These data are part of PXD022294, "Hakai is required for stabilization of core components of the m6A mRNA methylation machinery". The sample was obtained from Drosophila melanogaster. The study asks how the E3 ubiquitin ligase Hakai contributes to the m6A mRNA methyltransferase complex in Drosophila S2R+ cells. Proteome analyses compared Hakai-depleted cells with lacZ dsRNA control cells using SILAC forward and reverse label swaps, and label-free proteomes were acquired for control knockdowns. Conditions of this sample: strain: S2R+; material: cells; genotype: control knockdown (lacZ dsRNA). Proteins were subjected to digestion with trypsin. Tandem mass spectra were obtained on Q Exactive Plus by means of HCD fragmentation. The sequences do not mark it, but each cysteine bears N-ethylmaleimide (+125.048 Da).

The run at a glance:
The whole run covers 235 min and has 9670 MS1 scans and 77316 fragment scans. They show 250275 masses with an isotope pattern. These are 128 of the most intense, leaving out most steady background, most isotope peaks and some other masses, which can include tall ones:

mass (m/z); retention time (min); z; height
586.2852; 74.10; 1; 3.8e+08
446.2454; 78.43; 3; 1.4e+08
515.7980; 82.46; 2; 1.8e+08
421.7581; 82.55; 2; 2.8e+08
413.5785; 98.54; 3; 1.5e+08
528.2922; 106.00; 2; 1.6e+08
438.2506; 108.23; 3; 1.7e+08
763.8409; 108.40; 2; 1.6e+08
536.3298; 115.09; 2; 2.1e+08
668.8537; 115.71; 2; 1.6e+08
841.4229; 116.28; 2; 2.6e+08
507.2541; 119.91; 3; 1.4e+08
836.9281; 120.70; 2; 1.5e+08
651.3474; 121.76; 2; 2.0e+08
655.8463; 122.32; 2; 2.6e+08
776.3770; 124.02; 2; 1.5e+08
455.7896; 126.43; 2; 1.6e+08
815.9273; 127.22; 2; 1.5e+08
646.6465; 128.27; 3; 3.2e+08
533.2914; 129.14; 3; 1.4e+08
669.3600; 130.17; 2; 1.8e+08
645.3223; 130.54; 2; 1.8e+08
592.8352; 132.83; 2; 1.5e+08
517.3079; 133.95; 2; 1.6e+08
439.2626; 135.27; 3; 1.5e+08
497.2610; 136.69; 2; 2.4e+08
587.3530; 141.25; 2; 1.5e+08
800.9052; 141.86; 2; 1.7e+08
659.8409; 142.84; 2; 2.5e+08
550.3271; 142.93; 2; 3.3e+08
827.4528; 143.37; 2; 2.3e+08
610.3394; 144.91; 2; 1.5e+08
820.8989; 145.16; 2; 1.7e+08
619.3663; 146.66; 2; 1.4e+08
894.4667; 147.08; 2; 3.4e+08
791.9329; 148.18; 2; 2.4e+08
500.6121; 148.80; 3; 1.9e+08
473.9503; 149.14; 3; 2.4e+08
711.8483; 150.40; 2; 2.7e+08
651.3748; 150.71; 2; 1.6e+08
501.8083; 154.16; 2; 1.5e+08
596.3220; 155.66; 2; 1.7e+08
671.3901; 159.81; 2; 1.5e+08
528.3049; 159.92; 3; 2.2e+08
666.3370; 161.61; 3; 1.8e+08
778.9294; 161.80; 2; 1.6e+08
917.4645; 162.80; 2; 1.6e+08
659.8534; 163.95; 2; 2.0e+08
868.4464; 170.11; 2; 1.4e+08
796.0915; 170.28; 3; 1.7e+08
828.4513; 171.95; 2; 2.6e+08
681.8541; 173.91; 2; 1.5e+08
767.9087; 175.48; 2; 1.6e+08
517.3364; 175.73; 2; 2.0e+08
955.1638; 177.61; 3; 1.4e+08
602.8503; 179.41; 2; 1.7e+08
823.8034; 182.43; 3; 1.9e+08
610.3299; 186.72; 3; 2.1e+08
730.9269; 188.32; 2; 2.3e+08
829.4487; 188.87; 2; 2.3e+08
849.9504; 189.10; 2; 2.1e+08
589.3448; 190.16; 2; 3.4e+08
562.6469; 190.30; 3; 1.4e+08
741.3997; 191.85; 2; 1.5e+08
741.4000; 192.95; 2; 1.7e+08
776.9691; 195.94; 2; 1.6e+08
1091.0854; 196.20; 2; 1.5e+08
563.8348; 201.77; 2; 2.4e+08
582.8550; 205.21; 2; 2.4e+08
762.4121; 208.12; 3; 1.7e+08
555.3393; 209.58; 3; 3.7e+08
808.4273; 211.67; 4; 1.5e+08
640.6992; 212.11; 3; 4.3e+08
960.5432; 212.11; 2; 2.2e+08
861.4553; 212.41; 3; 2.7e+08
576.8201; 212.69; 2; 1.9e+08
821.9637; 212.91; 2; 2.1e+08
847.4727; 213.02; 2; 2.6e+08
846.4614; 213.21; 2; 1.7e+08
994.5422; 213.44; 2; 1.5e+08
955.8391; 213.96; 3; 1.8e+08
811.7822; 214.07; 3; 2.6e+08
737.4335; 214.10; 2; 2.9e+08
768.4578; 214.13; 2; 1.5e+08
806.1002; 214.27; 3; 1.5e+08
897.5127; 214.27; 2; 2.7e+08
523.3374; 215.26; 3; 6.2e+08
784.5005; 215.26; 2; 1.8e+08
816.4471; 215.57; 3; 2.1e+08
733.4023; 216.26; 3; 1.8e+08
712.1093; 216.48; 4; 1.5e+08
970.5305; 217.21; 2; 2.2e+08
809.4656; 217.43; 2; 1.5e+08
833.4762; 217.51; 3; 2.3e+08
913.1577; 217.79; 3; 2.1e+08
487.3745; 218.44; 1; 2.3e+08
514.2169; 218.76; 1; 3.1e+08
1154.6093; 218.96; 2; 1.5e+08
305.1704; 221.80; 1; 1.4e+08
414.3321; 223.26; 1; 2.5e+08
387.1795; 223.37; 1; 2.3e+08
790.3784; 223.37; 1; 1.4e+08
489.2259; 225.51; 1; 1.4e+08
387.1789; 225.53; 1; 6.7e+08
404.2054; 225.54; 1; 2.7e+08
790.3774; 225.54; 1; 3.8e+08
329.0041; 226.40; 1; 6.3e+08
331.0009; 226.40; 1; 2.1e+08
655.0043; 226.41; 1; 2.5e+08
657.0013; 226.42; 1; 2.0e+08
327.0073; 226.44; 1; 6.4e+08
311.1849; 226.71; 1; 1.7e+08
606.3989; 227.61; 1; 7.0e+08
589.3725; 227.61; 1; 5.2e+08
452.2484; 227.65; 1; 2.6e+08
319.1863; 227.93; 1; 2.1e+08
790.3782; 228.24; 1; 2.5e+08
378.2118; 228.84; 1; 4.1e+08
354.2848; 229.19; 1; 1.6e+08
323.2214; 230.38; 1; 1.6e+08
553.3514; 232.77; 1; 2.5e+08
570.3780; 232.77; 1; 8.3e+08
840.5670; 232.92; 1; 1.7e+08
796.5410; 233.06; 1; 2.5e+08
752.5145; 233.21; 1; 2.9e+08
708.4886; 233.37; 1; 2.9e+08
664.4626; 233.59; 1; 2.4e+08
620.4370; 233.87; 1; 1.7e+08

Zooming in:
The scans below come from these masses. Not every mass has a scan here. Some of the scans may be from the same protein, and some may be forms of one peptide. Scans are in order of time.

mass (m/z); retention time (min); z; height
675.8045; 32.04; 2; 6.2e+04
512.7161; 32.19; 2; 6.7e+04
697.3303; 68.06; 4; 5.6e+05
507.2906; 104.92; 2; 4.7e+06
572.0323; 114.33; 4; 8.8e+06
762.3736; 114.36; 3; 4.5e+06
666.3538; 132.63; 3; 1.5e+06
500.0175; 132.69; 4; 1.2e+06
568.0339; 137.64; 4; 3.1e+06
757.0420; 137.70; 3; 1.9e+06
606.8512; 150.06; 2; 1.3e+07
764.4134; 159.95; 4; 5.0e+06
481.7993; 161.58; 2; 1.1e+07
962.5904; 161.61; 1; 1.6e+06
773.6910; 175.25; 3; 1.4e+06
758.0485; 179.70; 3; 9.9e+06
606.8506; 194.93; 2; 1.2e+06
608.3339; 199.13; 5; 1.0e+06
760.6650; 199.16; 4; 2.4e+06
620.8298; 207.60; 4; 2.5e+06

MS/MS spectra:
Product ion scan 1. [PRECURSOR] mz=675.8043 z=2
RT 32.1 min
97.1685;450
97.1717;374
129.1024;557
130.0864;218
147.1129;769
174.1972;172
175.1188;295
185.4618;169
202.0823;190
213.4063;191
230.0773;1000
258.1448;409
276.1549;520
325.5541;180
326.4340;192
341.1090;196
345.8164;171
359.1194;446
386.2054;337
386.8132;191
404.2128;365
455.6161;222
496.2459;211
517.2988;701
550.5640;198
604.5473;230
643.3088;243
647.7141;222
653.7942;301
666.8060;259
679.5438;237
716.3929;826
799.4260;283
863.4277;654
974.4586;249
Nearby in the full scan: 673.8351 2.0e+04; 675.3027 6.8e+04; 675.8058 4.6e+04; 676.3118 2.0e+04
Top hit: NDEQM[+15.9949]AQLQEK with an M+1 precursor
Confidence in the match: almost certain
Protein: Protein lava lamp (lva, Q8MSS1)
Assignments: 129.1024 is y1-H2O, 130.0864 is y1-NH3, 147.1129 is y1, 202.0823 is a2, 230.0773 is b2, 258.1448 is y2-H2O, 276.1549 is y2, 341.1090 is b3-H2O, 359.1194 is b3, 386.2054 is y3-H2O, 404.2128 is y3, 496.2459 is y8^2, 517.2988 is y4, 716.3929 is y6, 799.4260 is y7-CH4SO, 863.4277 is y7, 974.4586 is y8-NH3

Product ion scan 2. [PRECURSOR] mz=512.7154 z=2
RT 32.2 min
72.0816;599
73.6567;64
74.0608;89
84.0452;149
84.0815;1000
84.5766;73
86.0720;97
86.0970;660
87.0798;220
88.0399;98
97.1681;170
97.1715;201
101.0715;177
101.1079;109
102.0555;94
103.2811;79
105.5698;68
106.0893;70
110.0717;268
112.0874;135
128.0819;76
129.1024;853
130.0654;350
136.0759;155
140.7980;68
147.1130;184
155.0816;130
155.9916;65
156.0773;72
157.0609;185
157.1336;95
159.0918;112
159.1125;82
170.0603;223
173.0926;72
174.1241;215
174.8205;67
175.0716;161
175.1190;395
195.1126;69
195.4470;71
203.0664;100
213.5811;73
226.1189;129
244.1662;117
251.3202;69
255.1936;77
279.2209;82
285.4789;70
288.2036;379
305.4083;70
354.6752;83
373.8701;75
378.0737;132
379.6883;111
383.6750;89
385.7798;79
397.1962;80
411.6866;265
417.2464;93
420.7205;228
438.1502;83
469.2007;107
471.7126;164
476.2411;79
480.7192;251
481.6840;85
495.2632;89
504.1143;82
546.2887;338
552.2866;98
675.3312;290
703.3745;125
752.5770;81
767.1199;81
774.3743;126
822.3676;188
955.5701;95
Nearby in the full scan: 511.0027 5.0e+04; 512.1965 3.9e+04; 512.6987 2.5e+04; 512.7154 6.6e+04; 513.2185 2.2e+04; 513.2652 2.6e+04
Top hit: SDM[+15.9949]EEELR
Confidence in the match: almost certain
Protein: Protein lava lamp (lva, Q8MSS1)
Assignments: 84.0452 is Imm-E-H2O, 86.0970 is Imm-L/I, 88.0399 is Imm-D, 102.0555 is Imm-E, 112.0874 is Imm-R-NH3, 175.0716 is a2, 175.1190 is y1, 203.0664 is b2, 288.2036 is y2, 379.6883 is y6-CH4SO^2, 411.6866 is y6^2, 417.2464 is y3, 469.2007 is y7^2, 480.7192 is parent-CH4SO^2, 546.2887 is y4, 675.3312 is y5, 822.3676 is y6

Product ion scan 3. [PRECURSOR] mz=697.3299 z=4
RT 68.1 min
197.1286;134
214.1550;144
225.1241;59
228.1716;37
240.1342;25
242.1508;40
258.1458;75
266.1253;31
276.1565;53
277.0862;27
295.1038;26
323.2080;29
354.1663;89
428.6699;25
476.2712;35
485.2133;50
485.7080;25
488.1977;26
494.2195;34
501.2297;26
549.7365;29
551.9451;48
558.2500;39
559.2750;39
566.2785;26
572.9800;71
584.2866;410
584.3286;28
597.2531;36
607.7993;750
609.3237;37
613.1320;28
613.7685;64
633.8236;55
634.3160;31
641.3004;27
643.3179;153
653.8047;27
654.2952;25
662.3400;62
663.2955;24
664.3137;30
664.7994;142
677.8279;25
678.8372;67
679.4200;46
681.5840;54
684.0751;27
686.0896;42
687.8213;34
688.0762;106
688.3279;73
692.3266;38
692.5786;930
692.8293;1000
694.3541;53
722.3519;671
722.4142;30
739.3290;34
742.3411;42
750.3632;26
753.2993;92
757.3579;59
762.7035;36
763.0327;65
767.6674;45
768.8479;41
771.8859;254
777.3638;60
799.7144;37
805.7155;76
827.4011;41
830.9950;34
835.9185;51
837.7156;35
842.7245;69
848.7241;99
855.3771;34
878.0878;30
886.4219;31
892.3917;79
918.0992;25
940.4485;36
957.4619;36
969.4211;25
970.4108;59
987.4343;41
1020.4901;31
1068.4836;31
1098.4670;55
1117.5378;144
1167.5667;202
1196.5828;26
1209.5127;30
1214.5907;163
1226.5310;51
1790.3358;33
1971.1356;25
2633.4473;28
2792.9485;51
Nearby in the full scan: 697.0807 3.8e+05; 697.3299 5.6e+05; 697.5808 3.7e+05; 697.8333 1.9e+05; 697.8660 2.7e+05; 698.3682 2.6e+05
Top hit: QLEEDKEDQQVSAAPPKDDGETVEK with an M+1 precursor
Confidence in the match: almost certain
Protein: Protein lava lamp (lva, Q8MSS1)
Assignments: 214.1550 is a2, 225.1241 is b2-NH3, 240.1342 is internal AAP, 242.1508 is b2, 258.1458 is y2-H2O, 276.1565 is y2, 323.2080 is internal PPK, 354.1663 is b3-NH3, 476.2712 is y4, 485.2133 is b8-H2O^2, 485.7080 is b8-NH3^2, 488.1977 is internal DKED, 494.2195 is b8^2, 501.2297 is internal KEDQ, 549.7365 is b9-NH3^2, 558.2500 is b9^2, 559.2750 is y10^2, 597.2531 is b5-H2O, 607.7993 is y11^2, 613.7685 is b10-NH3^2, 634.3160 is y12-H2O^2, 643.3179 is y12^2, 662.3400 is y6, 663.2955 is b11-NH3^2, 678.8372 is y13^2, 692.5786 is parent-H2O^4, 692.8293 is parent-NH3^4, 722.3519 is y14^2, 742.3411 is b13-NH3^2, 762.7035 is y21^3, 763.0327 is y21^3 iso1, 771.8859 is y15^2, 777.3638 is y7, 805.7155 is y22^3, 827.4011 is y16-NH3^2, 835.9185 is y16^2, 848.7241 is y23^3, 855.3771 is b7-NH3, 886.4219 is y24^3, 892.3917 is y8, 957.4619 is y18^2, 969.4211 is b8-H2O, 970.4108 is b8-NH3, 987.4343 is b8, 1020.4901 is y9, 1098.4670 is b9-NH3, 1117.5378 is y10, 1196.5828 is y11-H2O, 1214.5907 is y11, 1226.5310 is b10-NH3

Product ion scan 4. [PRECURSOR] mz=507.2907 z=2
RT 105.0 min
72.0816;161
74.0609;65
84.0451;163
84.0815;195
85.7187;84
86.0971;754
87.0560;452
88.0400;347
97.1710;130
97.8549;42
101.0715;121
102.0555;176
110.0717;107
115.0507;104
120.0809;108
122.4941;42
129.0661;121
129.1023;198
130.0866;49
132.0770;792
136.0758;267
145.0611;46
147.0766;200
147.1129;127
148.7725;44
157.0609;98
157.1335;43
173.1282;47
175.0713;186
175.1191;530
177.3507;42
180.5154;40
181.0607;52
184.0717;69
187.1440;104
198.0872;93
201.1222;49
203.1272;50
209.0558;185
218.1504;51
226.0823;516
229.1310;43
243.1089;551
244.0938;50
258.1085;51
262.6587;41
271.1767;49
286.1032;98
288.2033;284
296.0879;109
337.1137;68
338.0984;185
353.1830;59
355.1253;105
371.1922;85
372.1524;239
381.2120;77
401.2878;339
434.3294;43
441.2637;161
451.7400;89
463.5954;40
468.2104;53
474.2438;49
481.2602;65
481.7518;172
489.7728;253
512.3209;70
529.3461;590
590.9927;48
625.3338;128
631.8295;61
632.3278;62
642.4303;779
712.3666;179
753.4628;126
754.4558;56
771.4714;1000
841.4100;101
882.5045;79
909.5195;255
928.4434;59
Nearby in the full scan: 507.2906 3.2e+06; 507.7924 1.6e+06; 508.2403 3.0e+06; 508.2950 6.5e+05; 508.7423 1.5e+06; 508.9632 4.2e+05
Top hit: NQELQLLR
Confidence in the match: almost certain
Protein: Protein lava lamp (lva, Q8MSS1)
Assignments: 84.0451 is Imm-E-H2O, 86.0971 is Imm-L/I, 87.0560 is a1, 101.0715 is Imm-Q, 102.0555 is Imm-E, 175.1191 is y1, 226.0823 is b2-NH3, 243.1089 is b2, 258.1085 is internal QE, 271.1767 is y2-NH3, 288.2033 is y2, 353.1830 is internal QEL-H2O, 355.1253 is b3-NH3, 371.1922 is internal QEL, 372.1524 is b3, 401.2878 is y3, 441.2637 is y7-H2O^2, 468.2104 is b4-NH3, 512.3209 is y4-NH3, 529.3461 is y4, 642.4303 is y5, 753.4628 is y6-H2O, 771.4714 is y6, 882.5045 is y7-NH3
Probable second peptide in the scan: SSESPFSFK (2+), giving 147.1129 is y1, 175.0713 is b2, 381.2120 is y3, 625.3338 is y5, 712.3666 is y6, 841.4100 is y7, 928.4434 is y8

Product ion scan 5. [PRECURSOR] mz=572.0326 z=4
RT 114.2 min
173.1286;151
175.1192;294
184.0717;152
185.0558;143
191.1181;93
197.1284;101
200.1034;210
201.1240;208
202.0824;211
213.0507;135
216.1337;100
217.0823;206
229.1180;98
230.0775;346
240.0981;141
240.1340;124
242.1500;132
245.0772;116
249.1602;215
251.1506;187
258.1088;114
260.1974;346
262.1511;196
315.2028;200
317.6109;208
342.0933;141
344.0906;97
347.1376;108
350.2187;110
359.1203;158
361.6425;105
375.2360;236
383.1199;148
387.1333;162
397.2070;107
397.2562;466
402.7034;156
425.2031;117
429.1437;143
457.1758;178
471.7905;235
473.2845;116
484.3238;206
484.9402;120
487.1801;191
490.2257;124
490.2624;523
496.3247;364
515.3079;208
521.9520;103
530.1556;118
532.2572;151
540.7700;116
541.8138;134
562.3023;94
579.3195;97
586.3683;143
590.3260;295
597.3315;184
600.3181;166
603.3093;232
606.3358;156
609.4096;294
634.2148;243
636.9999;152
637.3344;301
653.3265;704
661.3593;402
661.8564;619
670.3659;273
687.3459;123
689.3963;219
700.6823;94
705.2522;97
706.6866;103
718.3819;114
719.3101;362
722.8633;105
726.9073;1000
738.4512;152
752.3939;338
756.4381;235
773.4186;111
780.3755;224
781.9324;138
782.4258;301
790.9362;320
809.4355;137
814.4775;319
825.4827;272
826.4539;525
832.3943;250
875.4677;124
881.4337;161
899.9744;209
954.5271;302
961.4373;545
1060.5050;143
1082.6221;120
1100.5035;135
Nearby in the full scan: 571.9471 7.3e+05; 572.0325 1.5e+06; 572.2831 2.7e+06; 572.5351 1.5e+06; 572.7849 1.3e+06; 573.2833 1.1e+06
Top hit: NDEQM[+15.9949]AQLQEKESEIVHLK
Confidence in the match: almost certain
Protein: Protein lava lamp (lva, Q8MSS1)
Assignments: 200.1034 is internal AQ, 202.0824 is a2, 213.0507 is b2-NH3, 217.0823 is internal ES, 230.0775 is b2, 240.0981 is internal EQ-H2O, 242.1500 is internal QL, 245.0772 is internal DE, 251.1506 is internal HL, 258.1088 is internal EQ, 260.1974 is y2, 342.0933 is b3-NH3, 347.1376 is internal QM[+15.9949]A, 350.2187 is internal IVH, 359.1203 is b3, 397.2562 is y3, 484.9402 is y12^3, 487.1801 is b4, 496.3247 is y4, 541.8138 is y9^2, 597.3315 is y10-H2O^2, 600.3181 is y15^3, 606.3358 is y10^2, 609.4096 is y5, 634.2148 is b5, 661.3593 is y11-H2O^2, 661.8564 is y11-NH3^2, 670.3659 is y11^2, 705.2522 is b6, 726.9073 is y12^2, 738.4512 is y6, 781.9324 is y13-H2O^2, 782.4258 is y13-NH3^2, 790.9362 is y13^2, 825.4827 is y7, 826.4539 is y14^2, 899.9744 is y15^2, 954.5271 is y8, 1082.6221 is y9

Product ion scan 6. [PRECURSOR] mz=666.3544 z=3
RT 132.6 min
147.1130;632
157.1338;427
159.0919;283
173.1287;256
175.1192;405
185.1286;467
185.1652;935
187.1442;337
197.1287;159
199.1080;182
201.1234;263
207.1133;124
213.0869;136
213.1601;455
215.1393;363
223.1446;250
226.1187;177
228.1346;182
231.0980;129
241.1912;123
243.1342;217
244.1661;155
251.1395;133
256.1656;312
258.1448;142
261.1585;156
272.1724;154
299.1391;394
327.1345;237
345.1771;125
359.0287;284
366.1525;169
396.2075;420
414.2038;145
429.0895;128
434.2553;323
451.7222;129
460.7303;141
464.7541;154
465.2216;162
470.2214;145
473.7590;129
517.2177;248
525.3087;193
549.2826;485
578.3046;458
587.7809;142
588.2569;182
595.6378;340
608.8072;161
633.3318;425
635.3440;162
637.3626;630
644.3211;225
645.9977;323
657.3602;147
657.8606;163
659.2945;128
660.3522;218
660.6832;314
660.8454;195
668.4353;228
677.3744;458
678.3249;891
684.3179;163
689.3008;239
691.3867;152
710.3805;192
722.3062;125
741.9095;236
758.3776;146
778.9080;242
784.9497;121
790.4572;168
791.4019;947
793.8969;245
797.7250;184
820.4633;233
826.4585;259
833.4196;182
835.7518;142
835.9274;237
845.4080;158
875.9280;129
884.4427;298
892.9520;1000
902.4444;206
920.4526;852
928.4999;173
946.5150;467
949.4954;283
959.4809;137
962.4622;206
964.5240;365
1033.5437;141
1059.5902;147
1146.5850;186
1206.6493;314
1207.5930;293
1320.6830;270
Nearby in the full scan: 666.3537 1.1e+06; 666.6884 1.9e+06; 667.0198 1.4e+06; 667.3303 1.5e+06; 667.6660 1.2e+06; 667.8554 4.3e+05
Top hit: VLNNHVLSSLELEDRMK
Confidence in the match: almost certain
Protein: Protein lava lamp (lva, Q8MSS1)
Assignments: 147.1130 is y1, 173.1287 is internal LS-CO, 185.1652 is a2, 201.1234 is internal LS, 213.1601 is b2, 215.1393 is internal LE-CO, 228.1346 is internal LN, 243.1342 is internal LE, 366.1525 is internal NNH, 396.2075 is y6^2, 434.2553 is y3, 451.7222 is y7-H2O^2, 460.7303 is y7^2, 465.2216 is internal NNHV, 473.7590 is b9-H2O^2, 549.2826 is y4, 578.3046 is b5, 595.6378 is y15^3, 633.3318 is y16^3, 660.3522 is parent-H2O^3, 660.6832 is parent-NH3^3, 660.8454 is y11^2, 677.3744 is b6, 678.3249 is y5, 710.3805 is y12^2, 778.9080 is y13^2, 790.4572 is b7, 791.4019 is y6, 835.9274 is y14^2, 884.4427 is y15-NH3^2, 892.9520 is y15^2, 902.4444 is y7-H2O, 920.4526 is y7, 946.5150 is b9-H2O, 949.4954 is y16^2, 964.5240 is b9, 1033.5437 is y8, 1059.5902 is b10-H2O, 1206.6493 is b11, 1207.5930 is y10, 1320.6830 is y11

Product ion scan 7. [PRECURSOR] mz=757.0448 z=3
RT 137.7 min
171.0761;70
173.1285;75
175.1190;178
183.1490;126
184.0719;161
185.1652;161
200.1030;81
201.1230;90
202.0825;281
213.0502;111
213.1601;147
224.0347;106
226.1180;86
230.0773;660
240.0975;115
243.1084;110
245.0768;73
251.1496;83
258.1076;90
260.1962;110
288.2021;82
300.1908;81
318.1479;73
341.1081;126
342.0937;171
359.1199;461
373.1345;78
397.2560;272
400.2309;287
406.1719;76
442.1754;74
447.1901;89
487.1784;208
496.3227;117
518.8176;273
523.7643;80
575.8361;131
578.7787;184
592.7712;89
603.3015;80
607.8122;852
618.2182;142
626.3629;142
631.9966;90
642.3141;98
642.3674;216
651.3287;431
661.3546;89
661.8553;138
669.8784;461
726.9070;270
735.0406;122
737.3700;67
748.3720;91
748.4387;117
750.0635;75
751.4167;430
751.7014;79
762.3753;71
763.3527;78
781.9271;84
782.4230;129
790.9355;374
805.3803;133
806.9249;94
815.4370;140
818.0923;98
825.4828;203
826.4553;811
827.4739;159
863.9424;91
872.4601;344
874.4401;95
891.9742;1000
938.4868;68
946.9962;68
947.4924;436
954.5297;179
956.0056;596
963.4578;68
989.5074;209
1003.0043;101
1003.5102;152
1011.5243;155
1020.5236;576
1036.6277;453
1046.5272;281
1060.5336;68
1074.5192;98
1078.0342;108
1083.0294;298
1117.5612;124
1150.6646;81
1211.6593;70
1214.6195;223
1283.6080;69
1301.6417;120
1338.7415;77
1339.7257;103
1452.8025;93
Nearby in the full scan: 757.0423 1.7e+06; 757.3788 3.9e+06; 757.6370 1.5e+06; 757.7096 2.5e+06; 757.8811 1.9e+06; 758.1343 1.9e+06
Compared with scan 5, the neutral mass is about 15.99 Da lighter. The peaks in common include scan 5's y2, y3, y4, y7, y8, y12^2, y13^2 and y14^2. Shifted by that mass, divided by the ion's charge: that scan's b5 to 618.2182, y15^2 to 891.9742.
Top hit: NDEQMAQLQEKESEIVHLK
Confidence in the match: almost certain
Protein: Protein lava lamp (lva, Q8MSS1)
Assignments: 185.1652 is internal IV-CO, 200.1030 is internal AQ, 202.0825 is a2, 213.0502 is b2-NH3, 213.1601 is internal IV, 230.0773 is b2, 240.0975 is internal EQ-H2O, 245.0768 is internal DE, 251.1496 is internal HL, 258.1076 is internal EQ, 260.1962 is y2, 341.1081 is b3-H2O, 342.0937 is b3-NH3, 359.1199 is b3, 373.1345 is internal DEQ, 397.2560 is y3, 487.1784 is b4, 496.3227 is y4, 618.2182 is b5, 661.3546 is y11-H2O^2, 661.8553 is y11-NH3^2, 726.9070 is y12^2, 781.9271 is y13-H2O^2, 782.4230 is y13-NH3^2, 790.9355 is y13^2, 825.4828 is y7, 826.4553 is y14^2, 891.9742 is y15^2, 946.9962 is y16-H2O^2, 947.4924 is y16-NH3^2, 954.5297 is y8, 956.0056 is y16^2, 1011.5243 is y17-H2O^2, 1020.5236 is y17^2, 1078.0342 is y18^2, 1211.6593 is y10, 1339.7257 is y11, 1452.8025 is y12
Probable second peptide in the scan: LGM[+15.9949]EQGFKNYVNQYSTNPIALNKPQR (4+), giving 175.1190 is y1, 318.1479 is b3, 400.2309 is y3, 447.1901 is b4, 642.3674 is y5, 1036.6277 is y9, 1150.6646 is y10, 1283.6080 is b11, 1338.7415 is y12

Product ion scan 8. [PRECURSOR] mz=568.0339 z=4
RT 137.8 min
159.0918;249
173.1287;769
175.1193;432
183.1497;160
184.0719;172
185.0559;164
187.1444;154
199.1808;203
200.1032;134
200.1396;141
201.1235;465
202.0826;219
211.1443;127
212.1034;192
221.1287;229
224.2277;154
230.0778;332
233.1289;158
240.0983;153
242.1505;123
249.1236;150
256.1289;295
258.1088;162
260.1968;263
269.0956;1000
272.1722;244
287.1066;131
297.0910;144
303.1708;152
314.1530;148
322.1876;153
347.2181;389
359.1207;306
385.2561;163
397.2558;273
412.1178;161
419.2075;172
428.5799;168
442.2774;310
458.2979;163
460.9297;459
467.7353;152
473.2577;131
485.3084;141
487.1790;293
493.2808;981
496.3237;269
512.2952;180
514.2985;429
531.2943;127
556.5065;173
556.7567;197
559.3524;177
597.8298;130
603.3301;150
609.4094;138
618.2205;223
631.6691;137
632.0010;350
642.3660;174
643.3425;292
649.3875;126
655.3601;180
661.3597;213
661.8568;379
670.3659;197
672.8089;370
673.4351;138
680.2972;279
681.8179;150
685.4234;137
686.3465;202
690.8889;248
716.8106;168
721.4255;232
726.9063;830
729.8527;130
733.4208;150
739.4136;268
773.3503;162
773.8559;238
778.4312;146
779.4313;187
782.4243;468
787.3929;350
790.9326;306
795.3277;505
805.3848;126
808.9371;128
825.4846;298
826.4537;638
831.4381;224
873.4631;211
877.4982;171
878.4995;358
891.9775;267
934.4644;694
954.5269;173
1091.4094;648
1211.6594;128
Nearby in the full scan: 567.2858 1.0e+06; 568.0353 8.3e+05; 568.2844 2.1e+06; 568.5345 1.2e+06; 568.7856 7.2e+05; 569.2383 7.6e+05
The same neutral mass as scan 7, in a different charge state and at about the same time. Recurring here: scan 7's y4, y7, y8, y10, y12^2, y13^2, y14^2 and y15^2.
Top hit: NDEQMAQLQEKESEIVHLK
Confidence in the match: almost certain
Protein: Protein lava lamp (lva, Q8MSS1)
Assignments: 202.0826 is a2, 230.0778 is b2, 260.1968 is y2, 359.1207 is b3, 397.2558 is y3, 487.1790 is b4, 496.3237 is y4, 609.4094 is y5, 618.2205 is b5, 661.3597 is y11-H2O^2, 661.8568 is y11-NH3^2, 670.3659 is y11^2, 721.4255 is y6-NH3, 726.9063 is y12^2, 782.4243 is y13-NH3^2, 790.9326 is y13^2, 825.4846 is y7, 826.4537 is y14^2, 891.9775 is y15^2, 954.5269 is y8, 1211.6594 is y10

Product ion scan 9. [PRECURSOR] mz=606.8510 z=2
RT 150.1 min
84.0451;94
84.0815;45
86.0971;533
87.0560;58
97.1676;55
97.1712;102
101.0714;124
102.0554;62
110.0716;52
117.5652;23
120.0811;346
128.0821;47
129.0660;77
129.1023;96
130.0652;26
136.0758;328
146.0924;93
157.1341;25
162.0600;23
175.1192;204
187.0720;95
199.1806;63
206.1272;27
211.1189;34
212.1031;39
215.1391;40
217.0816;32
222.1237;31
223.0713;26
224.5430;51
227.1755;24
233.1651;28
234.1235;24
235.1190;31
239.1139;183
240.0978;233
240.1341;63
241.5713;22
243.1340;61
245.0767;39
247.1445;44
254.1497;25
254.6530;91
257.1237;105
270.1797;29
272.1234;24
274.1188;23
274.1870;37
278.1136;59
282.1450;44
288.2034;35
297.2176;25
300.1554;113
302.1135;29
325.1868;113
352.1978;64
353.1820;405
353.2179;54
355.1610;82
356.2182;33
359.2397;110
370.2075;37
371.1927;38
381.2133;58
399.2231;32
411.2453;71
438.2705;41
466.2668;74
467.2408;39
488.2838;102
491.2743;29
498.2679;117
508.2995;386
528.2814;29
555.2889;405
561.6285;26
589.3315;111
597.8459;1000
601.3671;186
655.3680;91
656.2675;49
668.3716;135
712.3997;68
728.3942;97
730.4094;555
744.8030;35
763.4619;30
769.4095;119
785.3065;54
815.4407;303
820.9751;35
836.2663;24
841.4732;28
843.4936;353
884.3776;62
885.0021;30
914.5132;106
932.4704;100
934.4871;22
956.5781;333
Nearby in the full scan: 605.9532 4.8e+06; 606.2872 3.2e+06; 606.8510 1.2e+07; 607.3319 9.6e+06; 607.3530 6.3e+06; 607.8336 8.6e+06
Top hit: QQLIELEALR
Confidence in the match: almost certain
Protein: Protein lava lamp (lva, Q8MSS1)
Assignments: 84.0451 is Imm-E-H2O, 86.0971 is Imm-L/I, 101.0714 is a1, 102.0554 is Imm-E, 175.1192 is y1, 199.1806 is internal LI-CO, 215.1391 is internal IE-CO, 227.1755 is internal LI, 239.1139 is b2-H2O, 240.0978 is b2-NH3, 243.1340 is internal IE, 257.1237 is b2, 288.2034 is y2, 352.1978 is b3-H2O, 353.1820 is b3-NH3, 356.2182 is internal LIE, 359.2397 is y3, 370.2075 is b3, 466.2668 is b4-NH3, 488.2838 is y4, 597.8459 is parent-H2O^2, 601.3671 is y5, 712.3997 is y6-H2O, 730.4094 is y6, 843.4936 is y7, 956.5781 is y8
Probable second peptide in the scan: EGLVFLGPPER (2+), giving 187.0720 is b2, 300.1554 is b3, 399.2231 is b4, 498.2679 is y4, 555.2889 is y5, 668.3716 is y6, 815.4407 is y7, 914.5132 is y8

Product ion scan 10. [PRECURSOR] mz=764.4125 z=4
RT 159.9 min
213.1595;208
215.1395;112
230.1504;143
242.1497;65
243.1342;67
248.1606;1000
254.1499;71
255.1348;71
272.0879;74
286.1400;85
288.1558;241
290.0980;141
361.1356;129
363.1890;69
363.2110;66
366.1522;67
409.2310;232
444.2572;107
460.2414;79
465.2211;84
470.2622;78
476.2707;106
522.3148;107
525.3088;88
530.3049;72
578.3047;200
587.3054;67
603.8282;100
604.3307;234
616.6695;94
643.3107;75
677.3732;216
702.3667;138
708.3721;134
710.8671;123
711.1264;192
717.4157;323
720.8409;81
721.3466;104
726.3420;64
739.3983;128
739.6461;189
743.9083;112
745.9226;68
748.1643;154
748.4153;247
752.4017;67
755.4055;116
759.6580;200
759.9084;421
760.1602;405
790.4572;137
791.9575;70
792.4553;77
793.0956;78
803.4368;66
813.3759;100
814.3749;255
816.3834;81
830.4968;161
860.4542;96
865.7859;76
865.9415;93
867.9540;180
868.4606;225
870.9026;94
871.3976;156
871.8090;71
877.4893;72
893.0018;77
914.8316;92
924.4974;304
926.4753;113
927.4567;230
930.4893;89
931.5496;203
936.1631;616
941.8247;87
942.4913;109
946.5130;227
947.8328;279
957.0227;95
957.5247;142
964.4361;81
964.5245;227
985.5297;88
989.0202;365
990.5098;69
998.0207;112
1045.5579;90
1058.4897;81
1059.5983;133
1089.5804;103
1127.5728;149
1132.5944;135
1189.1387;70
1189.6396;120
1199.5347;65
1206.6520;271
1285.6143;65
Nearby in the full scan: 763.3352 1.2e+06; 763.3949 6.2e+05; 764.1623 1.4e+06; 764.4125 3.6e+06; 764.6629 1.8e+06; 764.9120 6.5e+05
Top hit: VLNNHVLSSLELEDRM[+15.9949]KQTLLQLDTK with an M+1 precursor
Confidence in the match: almost certain
Protein: Protein lava lamp (lva, Q8MSS1)
Assignments: 213.1595 is b2, 215.1395 is internal TL, 230.1504 is y2-H2O, 242.1497 is internal LQ, 243.1342 is internal LE, 248.1606 is y2, 288.1558 is internal LSS, 363.1890 is y3, 366.1522 is internal NNH, 465.2211 is internal NNHV, 470.2622 is internal LQLD, 476.2707 is y4, 530.3049 is y9^2, 578.3047 is b5, 587.3054 is y5-NH3, 603.8282 is b11^2, 604.3307 is y5, 616.6695 is y15^3, 677.3732 is b6, 708.3721 is b18^3, 711.1264 is y24^4, 717.4157 is y6, 739.3983 is y25^4, 739.6461 is y25^4 iso1, 745.9226 is y12^2, 748.1643 is parent-CH4SO^4, 748.4153 is parent-CH4SO^4 iso1, 755.4055 is y19^3, 759.6580 is parent-H2O^4, 759.9084 is parent-NH3^4, 760.1602 is parent-NH3^4 iso1, 790.4572 is b7, 793.0956 is y20^3, 803.4368 is y13^2, 830.4968 is y7, 860.4542 is b15^2, 867.9540 is y14^2, 868.4606 is y14^2 iso1, 871.8090 is y22^3, 877.4893 is b8, 924.4974 is y15^2, 931.5496 is y8, 936.1631 is b24^3, 946.5130 is b9-H2O, 947.8328 is y24^3, 957.0227 is y16-CH4SO^2, 957.5247 is y16-CH4SO^2 iso1, 964.5245 is b9, 985.5297 is y25^3, 989.0202 is y16^2, 998.0207 is b17^2, 1045.5579 is y17^2, 1059.5983 is y9, 1132.5944 is y19^2, 1189.1387 is y20^2, 1189.6396 is y20^2 iso1, 1206.6520 is b11

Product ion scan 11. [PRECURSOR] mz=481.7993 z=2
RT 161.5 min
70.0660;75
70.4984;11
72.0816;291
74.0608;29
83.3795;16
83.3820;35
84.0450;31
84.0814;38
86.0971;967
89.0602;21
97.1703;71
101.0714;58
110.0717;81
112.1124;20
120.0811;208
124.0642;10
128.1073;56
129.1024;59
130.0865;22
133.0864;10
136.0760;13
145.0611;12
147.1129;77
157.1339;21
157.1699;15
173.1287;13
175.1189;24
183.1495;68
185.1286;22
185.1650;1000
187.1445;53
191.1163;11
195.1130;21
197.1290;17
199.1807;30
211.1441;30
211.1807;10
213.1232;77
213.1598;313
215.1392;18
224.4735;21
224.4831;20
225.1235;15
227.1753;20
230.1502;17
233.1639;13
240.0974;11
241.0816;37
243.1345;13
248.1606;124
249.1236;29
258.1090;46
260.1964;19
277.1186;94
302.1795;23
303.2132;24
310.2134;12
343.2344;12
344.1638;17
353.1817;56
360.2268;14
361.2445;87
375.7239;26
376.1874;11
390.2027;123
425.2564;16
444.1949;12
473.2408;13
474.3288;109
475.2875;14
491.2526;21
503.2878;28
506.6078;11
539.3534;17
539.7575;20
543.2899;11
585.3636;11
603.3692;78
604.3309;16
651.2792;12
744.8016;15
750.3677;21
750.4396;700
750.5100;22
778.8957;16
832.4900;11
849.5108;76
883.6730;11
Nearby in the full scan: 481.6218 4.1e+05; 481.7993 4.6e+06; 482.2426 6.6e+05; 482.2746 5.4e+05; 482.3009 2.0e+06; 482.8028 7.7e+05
Top hit: LVFEILTK
Confidence in the match: almost certain
Protein: Protein lava lamp (lva, Q8MSS1)
Assignments: 72.0816 is Imm-V, 74.0608 is Imm-T, 84.0450 is Imm-E-H2O, 84.0814 is Imm-K-NH3, 86.0971 is Imm-L/I, 120.0811 is Imm-F, 129.1024 is y1-H2O, 130.0865 is y1-NH3, 147.1129 is y1, 185.1650 is a2, 187.1445 is internal LT-CO, 197.1290 is internal LT-H2O, 199.1807 is internal IL-CO, 213.1598 is b2, 215.1392 is internal LT, 225.1235 is internal EI-H2O, 227.1753 is internal IL, 230.1502 is y2-H2O, 243.1345 is internal EI, 248.1606 is y2, 249.1236 is internal FE-CO, 277.1186 is internal FE, 343.2344 is y3-H2O, 360.2268 is b3, 361.2445 is y3, 375.7239 is y6^2, 376.1874 is internal VFE, 390.2027 is internal FEI, 425.2564 is y7^2, 474.3288 is y4, 503.2878 is internal FEIL, 585.3636 is y5-H2O, 603.3692 is y5, 750.4396 is y6, 849.5108 is y7

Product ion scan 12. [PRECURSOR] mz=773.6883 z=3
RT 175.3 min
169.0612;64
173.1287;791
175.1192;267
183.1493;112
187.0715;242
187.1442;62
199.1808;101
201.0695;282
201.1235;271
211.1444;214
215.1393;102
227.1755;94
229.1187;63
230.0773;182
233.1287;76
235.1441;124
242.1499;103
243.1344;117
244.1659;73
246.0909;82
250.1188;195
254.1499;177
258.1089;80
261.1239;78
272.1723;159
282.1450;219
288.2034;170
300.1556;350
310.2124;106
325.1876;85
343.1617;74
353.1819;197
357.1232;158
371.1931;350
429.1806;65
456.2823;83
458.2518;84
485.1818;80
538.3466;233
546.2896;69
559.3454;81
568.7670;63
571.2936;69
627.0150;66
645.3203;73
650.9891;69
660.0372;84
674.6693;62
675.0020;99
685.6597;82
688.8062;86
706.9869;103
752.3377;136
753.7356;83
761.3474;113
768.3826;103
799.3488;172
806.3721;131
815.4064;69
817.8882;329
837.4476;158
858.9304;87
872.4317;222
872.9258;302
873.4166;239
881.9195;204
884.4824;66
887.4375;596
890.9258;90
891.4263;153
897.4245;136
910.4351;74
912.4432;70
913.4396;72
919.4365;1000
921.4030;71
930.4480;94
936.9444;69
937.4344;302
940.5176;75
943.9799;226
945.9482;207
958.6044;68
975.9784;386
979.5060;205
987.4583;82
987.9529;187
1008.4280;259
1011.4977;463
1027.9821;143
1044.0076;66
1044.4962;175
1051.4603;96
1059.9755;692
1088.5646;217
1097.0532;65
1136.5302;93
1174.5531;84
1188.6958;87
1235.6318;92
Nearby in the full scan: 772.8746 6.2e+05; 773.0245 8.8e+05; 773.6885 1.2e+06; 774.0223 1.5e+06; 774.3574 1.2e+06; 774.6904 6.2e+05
Compared with scan 2, the neutral mass is about 1294.63 Da heavier. Recurring here: scan 2's y1, y2 and y4.
Top hit: SLCQQLQQEKSDMEEELR
Confidence in the match: almost certain
Protein: Protein lava lamp (lva, Q8MSS1)
Assignments: 173.1287 is a2, 175.1192 is y1, 201.1235 is b2, 288.2034 is y2, 429.1806 is b3, 485.1818 is internal CQQ, 546.2896 is y4, 568.7670 is y9^2, 688.8062 is y11-NH3^2, 706.9869 is y16^3, 752.3377 is y12-H2O^2, 761.3474 is y12^2, 806.3721 is y6, 817.8882 is y13^2, 881.9195 is y14^2, 921.4030 is y7, 936.9444 is y15-H2O^2, 937.4344 is y15-NH3^2, 945.9482 is y15^2, 1008.4280 is y8, 1051.4603 is y16-NH3^2, 1059.9755 is y16^2, 1136.5302 is y9

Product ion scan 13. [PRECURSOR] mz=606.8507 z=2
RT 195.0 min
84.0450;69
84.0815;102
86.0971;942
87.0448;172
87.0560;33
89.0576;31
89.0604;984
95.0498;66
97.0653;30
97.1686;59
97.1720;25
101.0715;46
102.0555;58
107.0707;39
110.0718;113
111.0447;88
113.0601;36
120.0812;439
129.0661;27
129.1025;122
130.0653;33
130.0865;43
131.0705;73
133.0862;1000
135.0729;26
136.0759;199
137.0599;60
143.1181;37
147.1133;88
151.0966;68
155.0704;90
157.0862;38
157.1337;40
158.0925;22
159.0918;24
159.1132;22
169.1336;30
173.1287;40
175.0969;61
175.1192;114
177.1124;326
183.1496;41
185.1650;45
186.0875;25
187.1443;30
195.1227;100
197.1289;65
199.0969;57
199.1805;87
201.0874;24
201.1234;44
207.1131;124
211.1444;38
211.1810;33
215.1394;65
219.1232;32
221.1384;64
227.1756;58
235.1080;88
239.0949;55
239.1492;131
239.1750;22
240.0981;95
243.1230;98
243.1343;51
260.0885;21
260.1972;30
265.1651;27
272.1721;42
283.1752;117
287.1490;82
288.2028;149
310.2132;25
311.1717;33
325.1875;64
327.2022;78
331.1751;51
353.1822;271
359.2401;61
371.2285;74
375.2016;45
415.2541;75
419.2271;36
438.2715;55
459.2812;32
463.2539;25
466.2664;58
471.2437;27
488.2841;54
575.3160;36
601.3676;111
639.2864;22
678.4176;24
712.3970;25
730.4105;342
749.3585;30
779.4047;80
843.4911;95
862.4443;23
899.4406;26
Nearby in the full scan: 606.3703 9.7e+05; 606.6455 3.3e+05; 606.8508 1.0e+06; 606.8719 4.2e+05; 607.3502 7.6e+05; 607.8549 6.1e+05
The same precursor as scan 9, but 45 min later. The peaks in common include that scan's y1, y2, y3, y4, y5, y6 and y7.
Top hit: QQLIELEALR
Confidence in the match: almost certain
Protein: Protein lava lamp (lva, Q8MSS1)
Assignments: 84.0450 is Imm-E-H2O, 86.0971 is Imm-L/I, 101.0715 is a1, 102.0555 is Imm-E, 158.0925 is y1-NH3, 175.1192 is y1, 240.0981 is b2-NH3, 288.2028 is y2, 353.1822 is b3-NH3, 359.2401 is y3, 466.2664 is b4-NH3, 488.2841 is y4, 601.3676 is y5, 712.3970 is y6-H2O, 730.4105 is y6, 843.4911 is y7

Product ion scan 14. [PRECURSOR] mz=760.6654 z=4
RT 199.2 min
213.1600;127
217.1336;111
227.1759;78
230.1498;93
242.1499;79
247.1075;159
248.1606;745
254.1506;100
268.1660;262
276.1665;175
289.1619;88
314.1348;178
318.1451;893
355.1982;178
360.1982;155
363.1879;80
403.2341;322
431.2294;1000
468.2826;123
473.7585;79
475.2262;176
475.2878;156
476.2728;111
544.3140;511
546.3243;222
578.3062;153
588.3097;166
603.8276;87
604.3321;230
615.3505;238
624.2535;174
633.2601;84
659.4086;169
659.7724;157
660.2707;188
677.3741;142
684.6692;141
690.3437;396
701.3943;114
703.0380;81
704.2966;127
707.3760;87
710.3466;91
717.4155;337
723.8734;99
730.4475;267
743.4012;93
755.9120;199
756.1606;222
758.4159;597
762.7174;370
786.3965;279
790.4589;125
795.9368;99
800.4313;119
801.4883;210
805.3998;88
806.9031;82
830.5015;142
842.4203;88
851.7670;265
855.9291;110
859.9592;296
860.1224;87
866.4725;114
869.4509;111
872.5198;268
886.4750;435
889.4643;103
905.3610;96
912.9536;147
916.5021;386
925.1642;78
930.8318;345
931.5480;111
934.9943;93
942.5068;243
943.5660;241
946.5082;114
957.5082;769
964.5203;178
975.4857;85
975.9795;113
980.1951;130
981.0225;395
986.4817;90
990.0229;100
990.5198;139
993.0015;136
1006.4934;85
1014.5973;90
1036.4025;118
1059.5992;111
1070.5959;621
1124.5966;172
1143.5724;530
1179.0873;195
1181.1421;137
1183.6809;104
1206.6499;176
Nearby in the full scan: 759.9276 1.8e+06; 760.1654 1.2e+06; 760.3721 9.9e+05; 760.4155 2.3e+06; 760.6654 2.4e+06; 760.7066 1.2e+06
Top hit: VLNNHVLSSLELEDRMKQTLLQLDTK with an M+2 precursor
Confidence in the match: almost certain
Protein: Protein lava lamp (lva, Q8MSS1)
Assignments: 213.1600 is b2, 230.1498 is y2-H2O, 248.1606 is y2, 363.1879 is y3, 473.7585 is b9-H2O^2, 476.2728 is y4, 578.3062 is b5, 603.8276 is b11^2, 604.3321 is y5, 677.3741 is b6, 703.0380 is b18^3, 717.4155 is y6, 755.9120 is parent-NH3^4, 756.1606 is parent-NH3^4 iso1, 790.4589 is b7, 830.5015 is y7, 859.9592 is y14^2, 866.4725 is y22^3, 916.5021 is y15^2, 930.8318 is b24^3, 931.5480 is y8, 942.5068 is y24^3, 946.5082 is b9-H2O, 964.5203 is b9, 980.1951 is y25^3, 981.0225 is y16^2, 990.0229 is b17^2, 990.5198 is b17^2 iso1, 1059.5992 is y9, 1124.5966 is y19^2, 1181.1421 is y20^2, 1206.6499 is b11

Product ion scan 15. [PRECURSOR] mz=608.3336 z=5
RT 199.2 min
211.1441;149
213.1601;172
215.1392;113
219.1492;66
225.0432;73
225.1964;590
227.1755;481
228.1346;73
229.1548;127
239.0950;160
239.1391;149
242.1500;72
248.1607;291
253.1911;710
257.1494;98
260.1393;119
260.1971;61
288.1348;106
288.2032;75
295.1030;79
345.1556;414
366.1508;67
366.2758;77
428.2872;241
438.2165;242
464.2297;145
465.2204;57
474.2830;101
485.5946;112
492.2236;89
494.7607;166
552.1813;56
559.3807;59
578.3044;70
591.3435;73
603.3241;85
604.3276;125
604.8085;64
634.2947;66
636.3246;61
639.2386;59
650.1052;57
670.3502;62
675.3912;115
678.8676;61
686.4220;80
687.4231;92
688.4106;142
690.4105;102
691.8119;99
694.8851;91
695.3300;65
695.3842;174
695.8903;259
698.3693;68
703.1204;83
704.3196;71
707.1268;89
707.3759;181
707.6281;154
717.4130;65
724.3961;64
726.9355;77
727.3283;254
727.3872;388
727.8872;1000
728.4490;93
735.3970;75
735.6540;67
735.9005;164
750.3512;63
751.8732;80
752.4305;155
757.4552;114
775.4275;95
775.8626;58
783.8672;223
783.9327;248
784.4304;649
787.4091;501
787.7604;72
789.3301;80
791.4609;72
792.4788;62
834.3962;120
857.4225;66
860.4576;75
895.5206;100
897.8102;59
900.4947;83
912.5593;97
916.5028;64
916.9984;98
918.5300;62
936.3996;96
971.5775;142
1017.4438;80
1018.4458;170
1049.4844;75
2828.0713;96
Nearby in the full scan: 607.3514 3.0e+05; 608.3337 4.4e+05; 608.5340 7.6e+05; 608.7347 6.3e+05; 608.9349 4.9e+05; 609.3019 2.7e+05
Against scan 6, the neutral mass is about 1040.59 Da heavier. The peaks in common include scan 6's b2 and b5. Shifted by that mass, divided by the ion's charge: scan 6's y6^2 to 916.5028 (y15^2 here).
Top hit: VLNNHVLSSLELEDRMKQTLLQLDTK
Confidence in the match: more likely than not
Protein: Protein lava lamp (lva, Q8MSS1), if the peptide is right
Assignments: 213.1601 is b2, 248.1607 is y2, 578.3044 is b5, 604.3276 is y5, 717.4130 is y6, 787.7604 is y20^3, 860.4576 is b15^2, 916.5028 is y15^2, 916.9984 is y15^2 iso1

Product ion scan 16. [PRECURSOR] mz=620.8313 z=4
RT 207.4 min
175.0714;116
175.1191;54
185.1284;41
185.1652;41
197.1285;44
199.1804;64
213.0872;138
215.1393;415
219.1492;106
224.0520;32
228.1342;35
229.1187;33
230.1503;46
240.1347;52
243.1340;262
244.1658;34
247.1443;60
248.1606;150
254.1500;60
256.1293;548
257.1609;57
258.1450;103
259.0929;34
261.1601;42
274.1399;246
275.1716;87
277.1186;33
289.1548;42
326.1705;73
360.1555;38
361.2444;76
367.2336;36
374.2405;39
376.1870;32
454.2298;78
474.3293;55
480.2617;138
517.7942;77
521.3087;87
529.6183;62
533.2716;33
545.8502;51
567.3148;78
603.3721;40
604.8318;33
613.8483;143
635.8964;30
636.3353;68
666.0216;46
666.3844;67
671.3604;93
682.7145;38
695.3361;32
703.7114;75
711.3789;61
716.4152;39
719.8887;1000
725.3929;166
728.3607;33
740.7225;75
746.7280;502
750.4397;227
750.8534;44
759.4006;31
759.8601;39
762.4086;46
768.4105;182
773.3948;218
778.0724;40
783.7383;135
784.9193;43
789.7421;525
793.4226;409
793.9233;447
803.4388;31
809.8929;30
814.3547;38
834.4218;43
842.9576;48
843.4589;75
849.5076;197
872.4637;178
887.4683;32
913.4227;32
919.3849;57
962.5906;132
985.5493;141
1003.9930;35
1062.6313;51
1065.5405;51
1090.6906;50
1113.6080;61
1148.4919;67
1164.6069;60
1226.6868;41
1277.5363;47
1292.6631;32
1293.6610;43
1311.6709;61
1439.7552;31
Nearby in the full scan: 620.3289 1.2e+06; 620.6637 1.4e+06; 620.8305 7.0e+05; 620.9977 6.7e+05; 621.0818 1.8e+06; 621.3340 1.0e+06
Compared with scan 11, the neutral mass is about 1517.71 Da heavier. The peaks in common include that scan's y2, y3, y4, y5, y6 and y7.
Top hit: IEELM[+15.9949]REDQTEKLVFEILTK
Confidence in the match: almost certain
Protein: Protein lava lamp (lva, Q8MSS1)
Assignments: 215.1393 is a2, 230.1503 is y2-H2O, 243.1340 is b2, 248.1606 is y2, 361.2444 is y3, 376.1870 is internal VFE, 474.3293 is y4, 545.8502 is y9^2, 603.3721 is y5, 604.8318 is parent-CH4SO^4, 666.0216 is y16^3, 703.7114 is y17^3, 716.4152 is y12-NH3^2, 746.7280 is y18^3, 750.4397 is y6, 750.8534 is b12-H2O^2, 759.8601 is b12^2, 789.7421 is y19^3, 849.5076 is y7, 962.5906 is y8, 1003.9930 is b16^2, 1090.6906 is y9
Probable second peptide in the scan: SSVFPDLQLVHDFVQK (3+), giving 175.0714 is b2, 274.1399 is b3, 275.1716 is y2, 374.2405 is y3, 521.3087 is y4, 636.3353 is y5, 773.3948 is y6, 872.4637 is y7, 985.5493 is y8, 1113.6080 is y9, 1226.6868 is y10

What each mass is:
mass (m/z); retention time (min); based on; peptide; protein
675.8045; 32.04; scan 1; NDEQM[+15.9949]AQLQEK with an M+1 precursor; lva
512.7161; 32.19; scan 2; SDM[+15.9949]EEELR; lva
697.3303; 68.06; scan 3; QLEEDKEDQQVSAAPPKDDGETVEK with an M+1 precursor; lva
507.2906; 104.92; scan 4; NQELQLLR; lva
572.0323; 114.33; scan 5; NDEQM[+15.9949]AQLQEKESEIVHLK; lva
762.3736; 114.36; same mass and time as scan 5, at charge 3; NDEQM[+15.9949]AQLQEKESEIVHLK; lva
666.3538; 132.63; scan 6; VLNNHVLSSLELEDRMK; lva
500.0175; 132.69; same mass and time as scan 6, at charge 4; VLNNHVLSSLELEDRMK; lva
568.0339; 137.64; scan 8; NDEQMAQLQEKESEIVHLK; lva
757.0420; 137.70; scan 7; NDEQMAQLQEKESEIVHLK; lva
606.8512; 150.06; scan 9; QQLIELEALR; lva
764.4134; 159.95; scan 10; VLNNHVLSSLELEDRM[+15.9949]KQTLLQLDTK with an M+1 precursor; lva
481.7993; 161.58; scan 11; LVFEILTK; lva
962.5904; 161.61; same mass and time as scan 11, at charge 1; LVFEILTK; lva
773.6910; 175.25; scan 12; SLCQQLQQEKSDMEEELR; lva
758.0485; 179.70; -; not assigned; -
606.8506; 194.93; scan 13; QQLIELEALR; lva
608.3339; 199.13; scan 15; VLNNHVLSSLELEDRMKQTLLQLDTK (uncertain); lva, if the peptide is right
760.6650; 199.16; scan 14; VLNNHVLSSLELEDRMKQTLLQLDTK with an M+2 precursor; lva
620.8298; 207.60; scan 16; IEELM[+15.9949]REDQTEKLVFEILTK; lva

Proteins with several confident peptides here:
- Scans 1, 2, 3, 4, 5, 6, 7, 8, 9, 10, 11, 12, 13, 14 and 16: 11 peptides of Protein lava lamp (lva, Q8MSS1). These scans cover residues 2256-2265, 2292-2310, 2313-2340, 2345-2369 and 2372-2415 of its 2779 residues. Scan 15 may belong here too.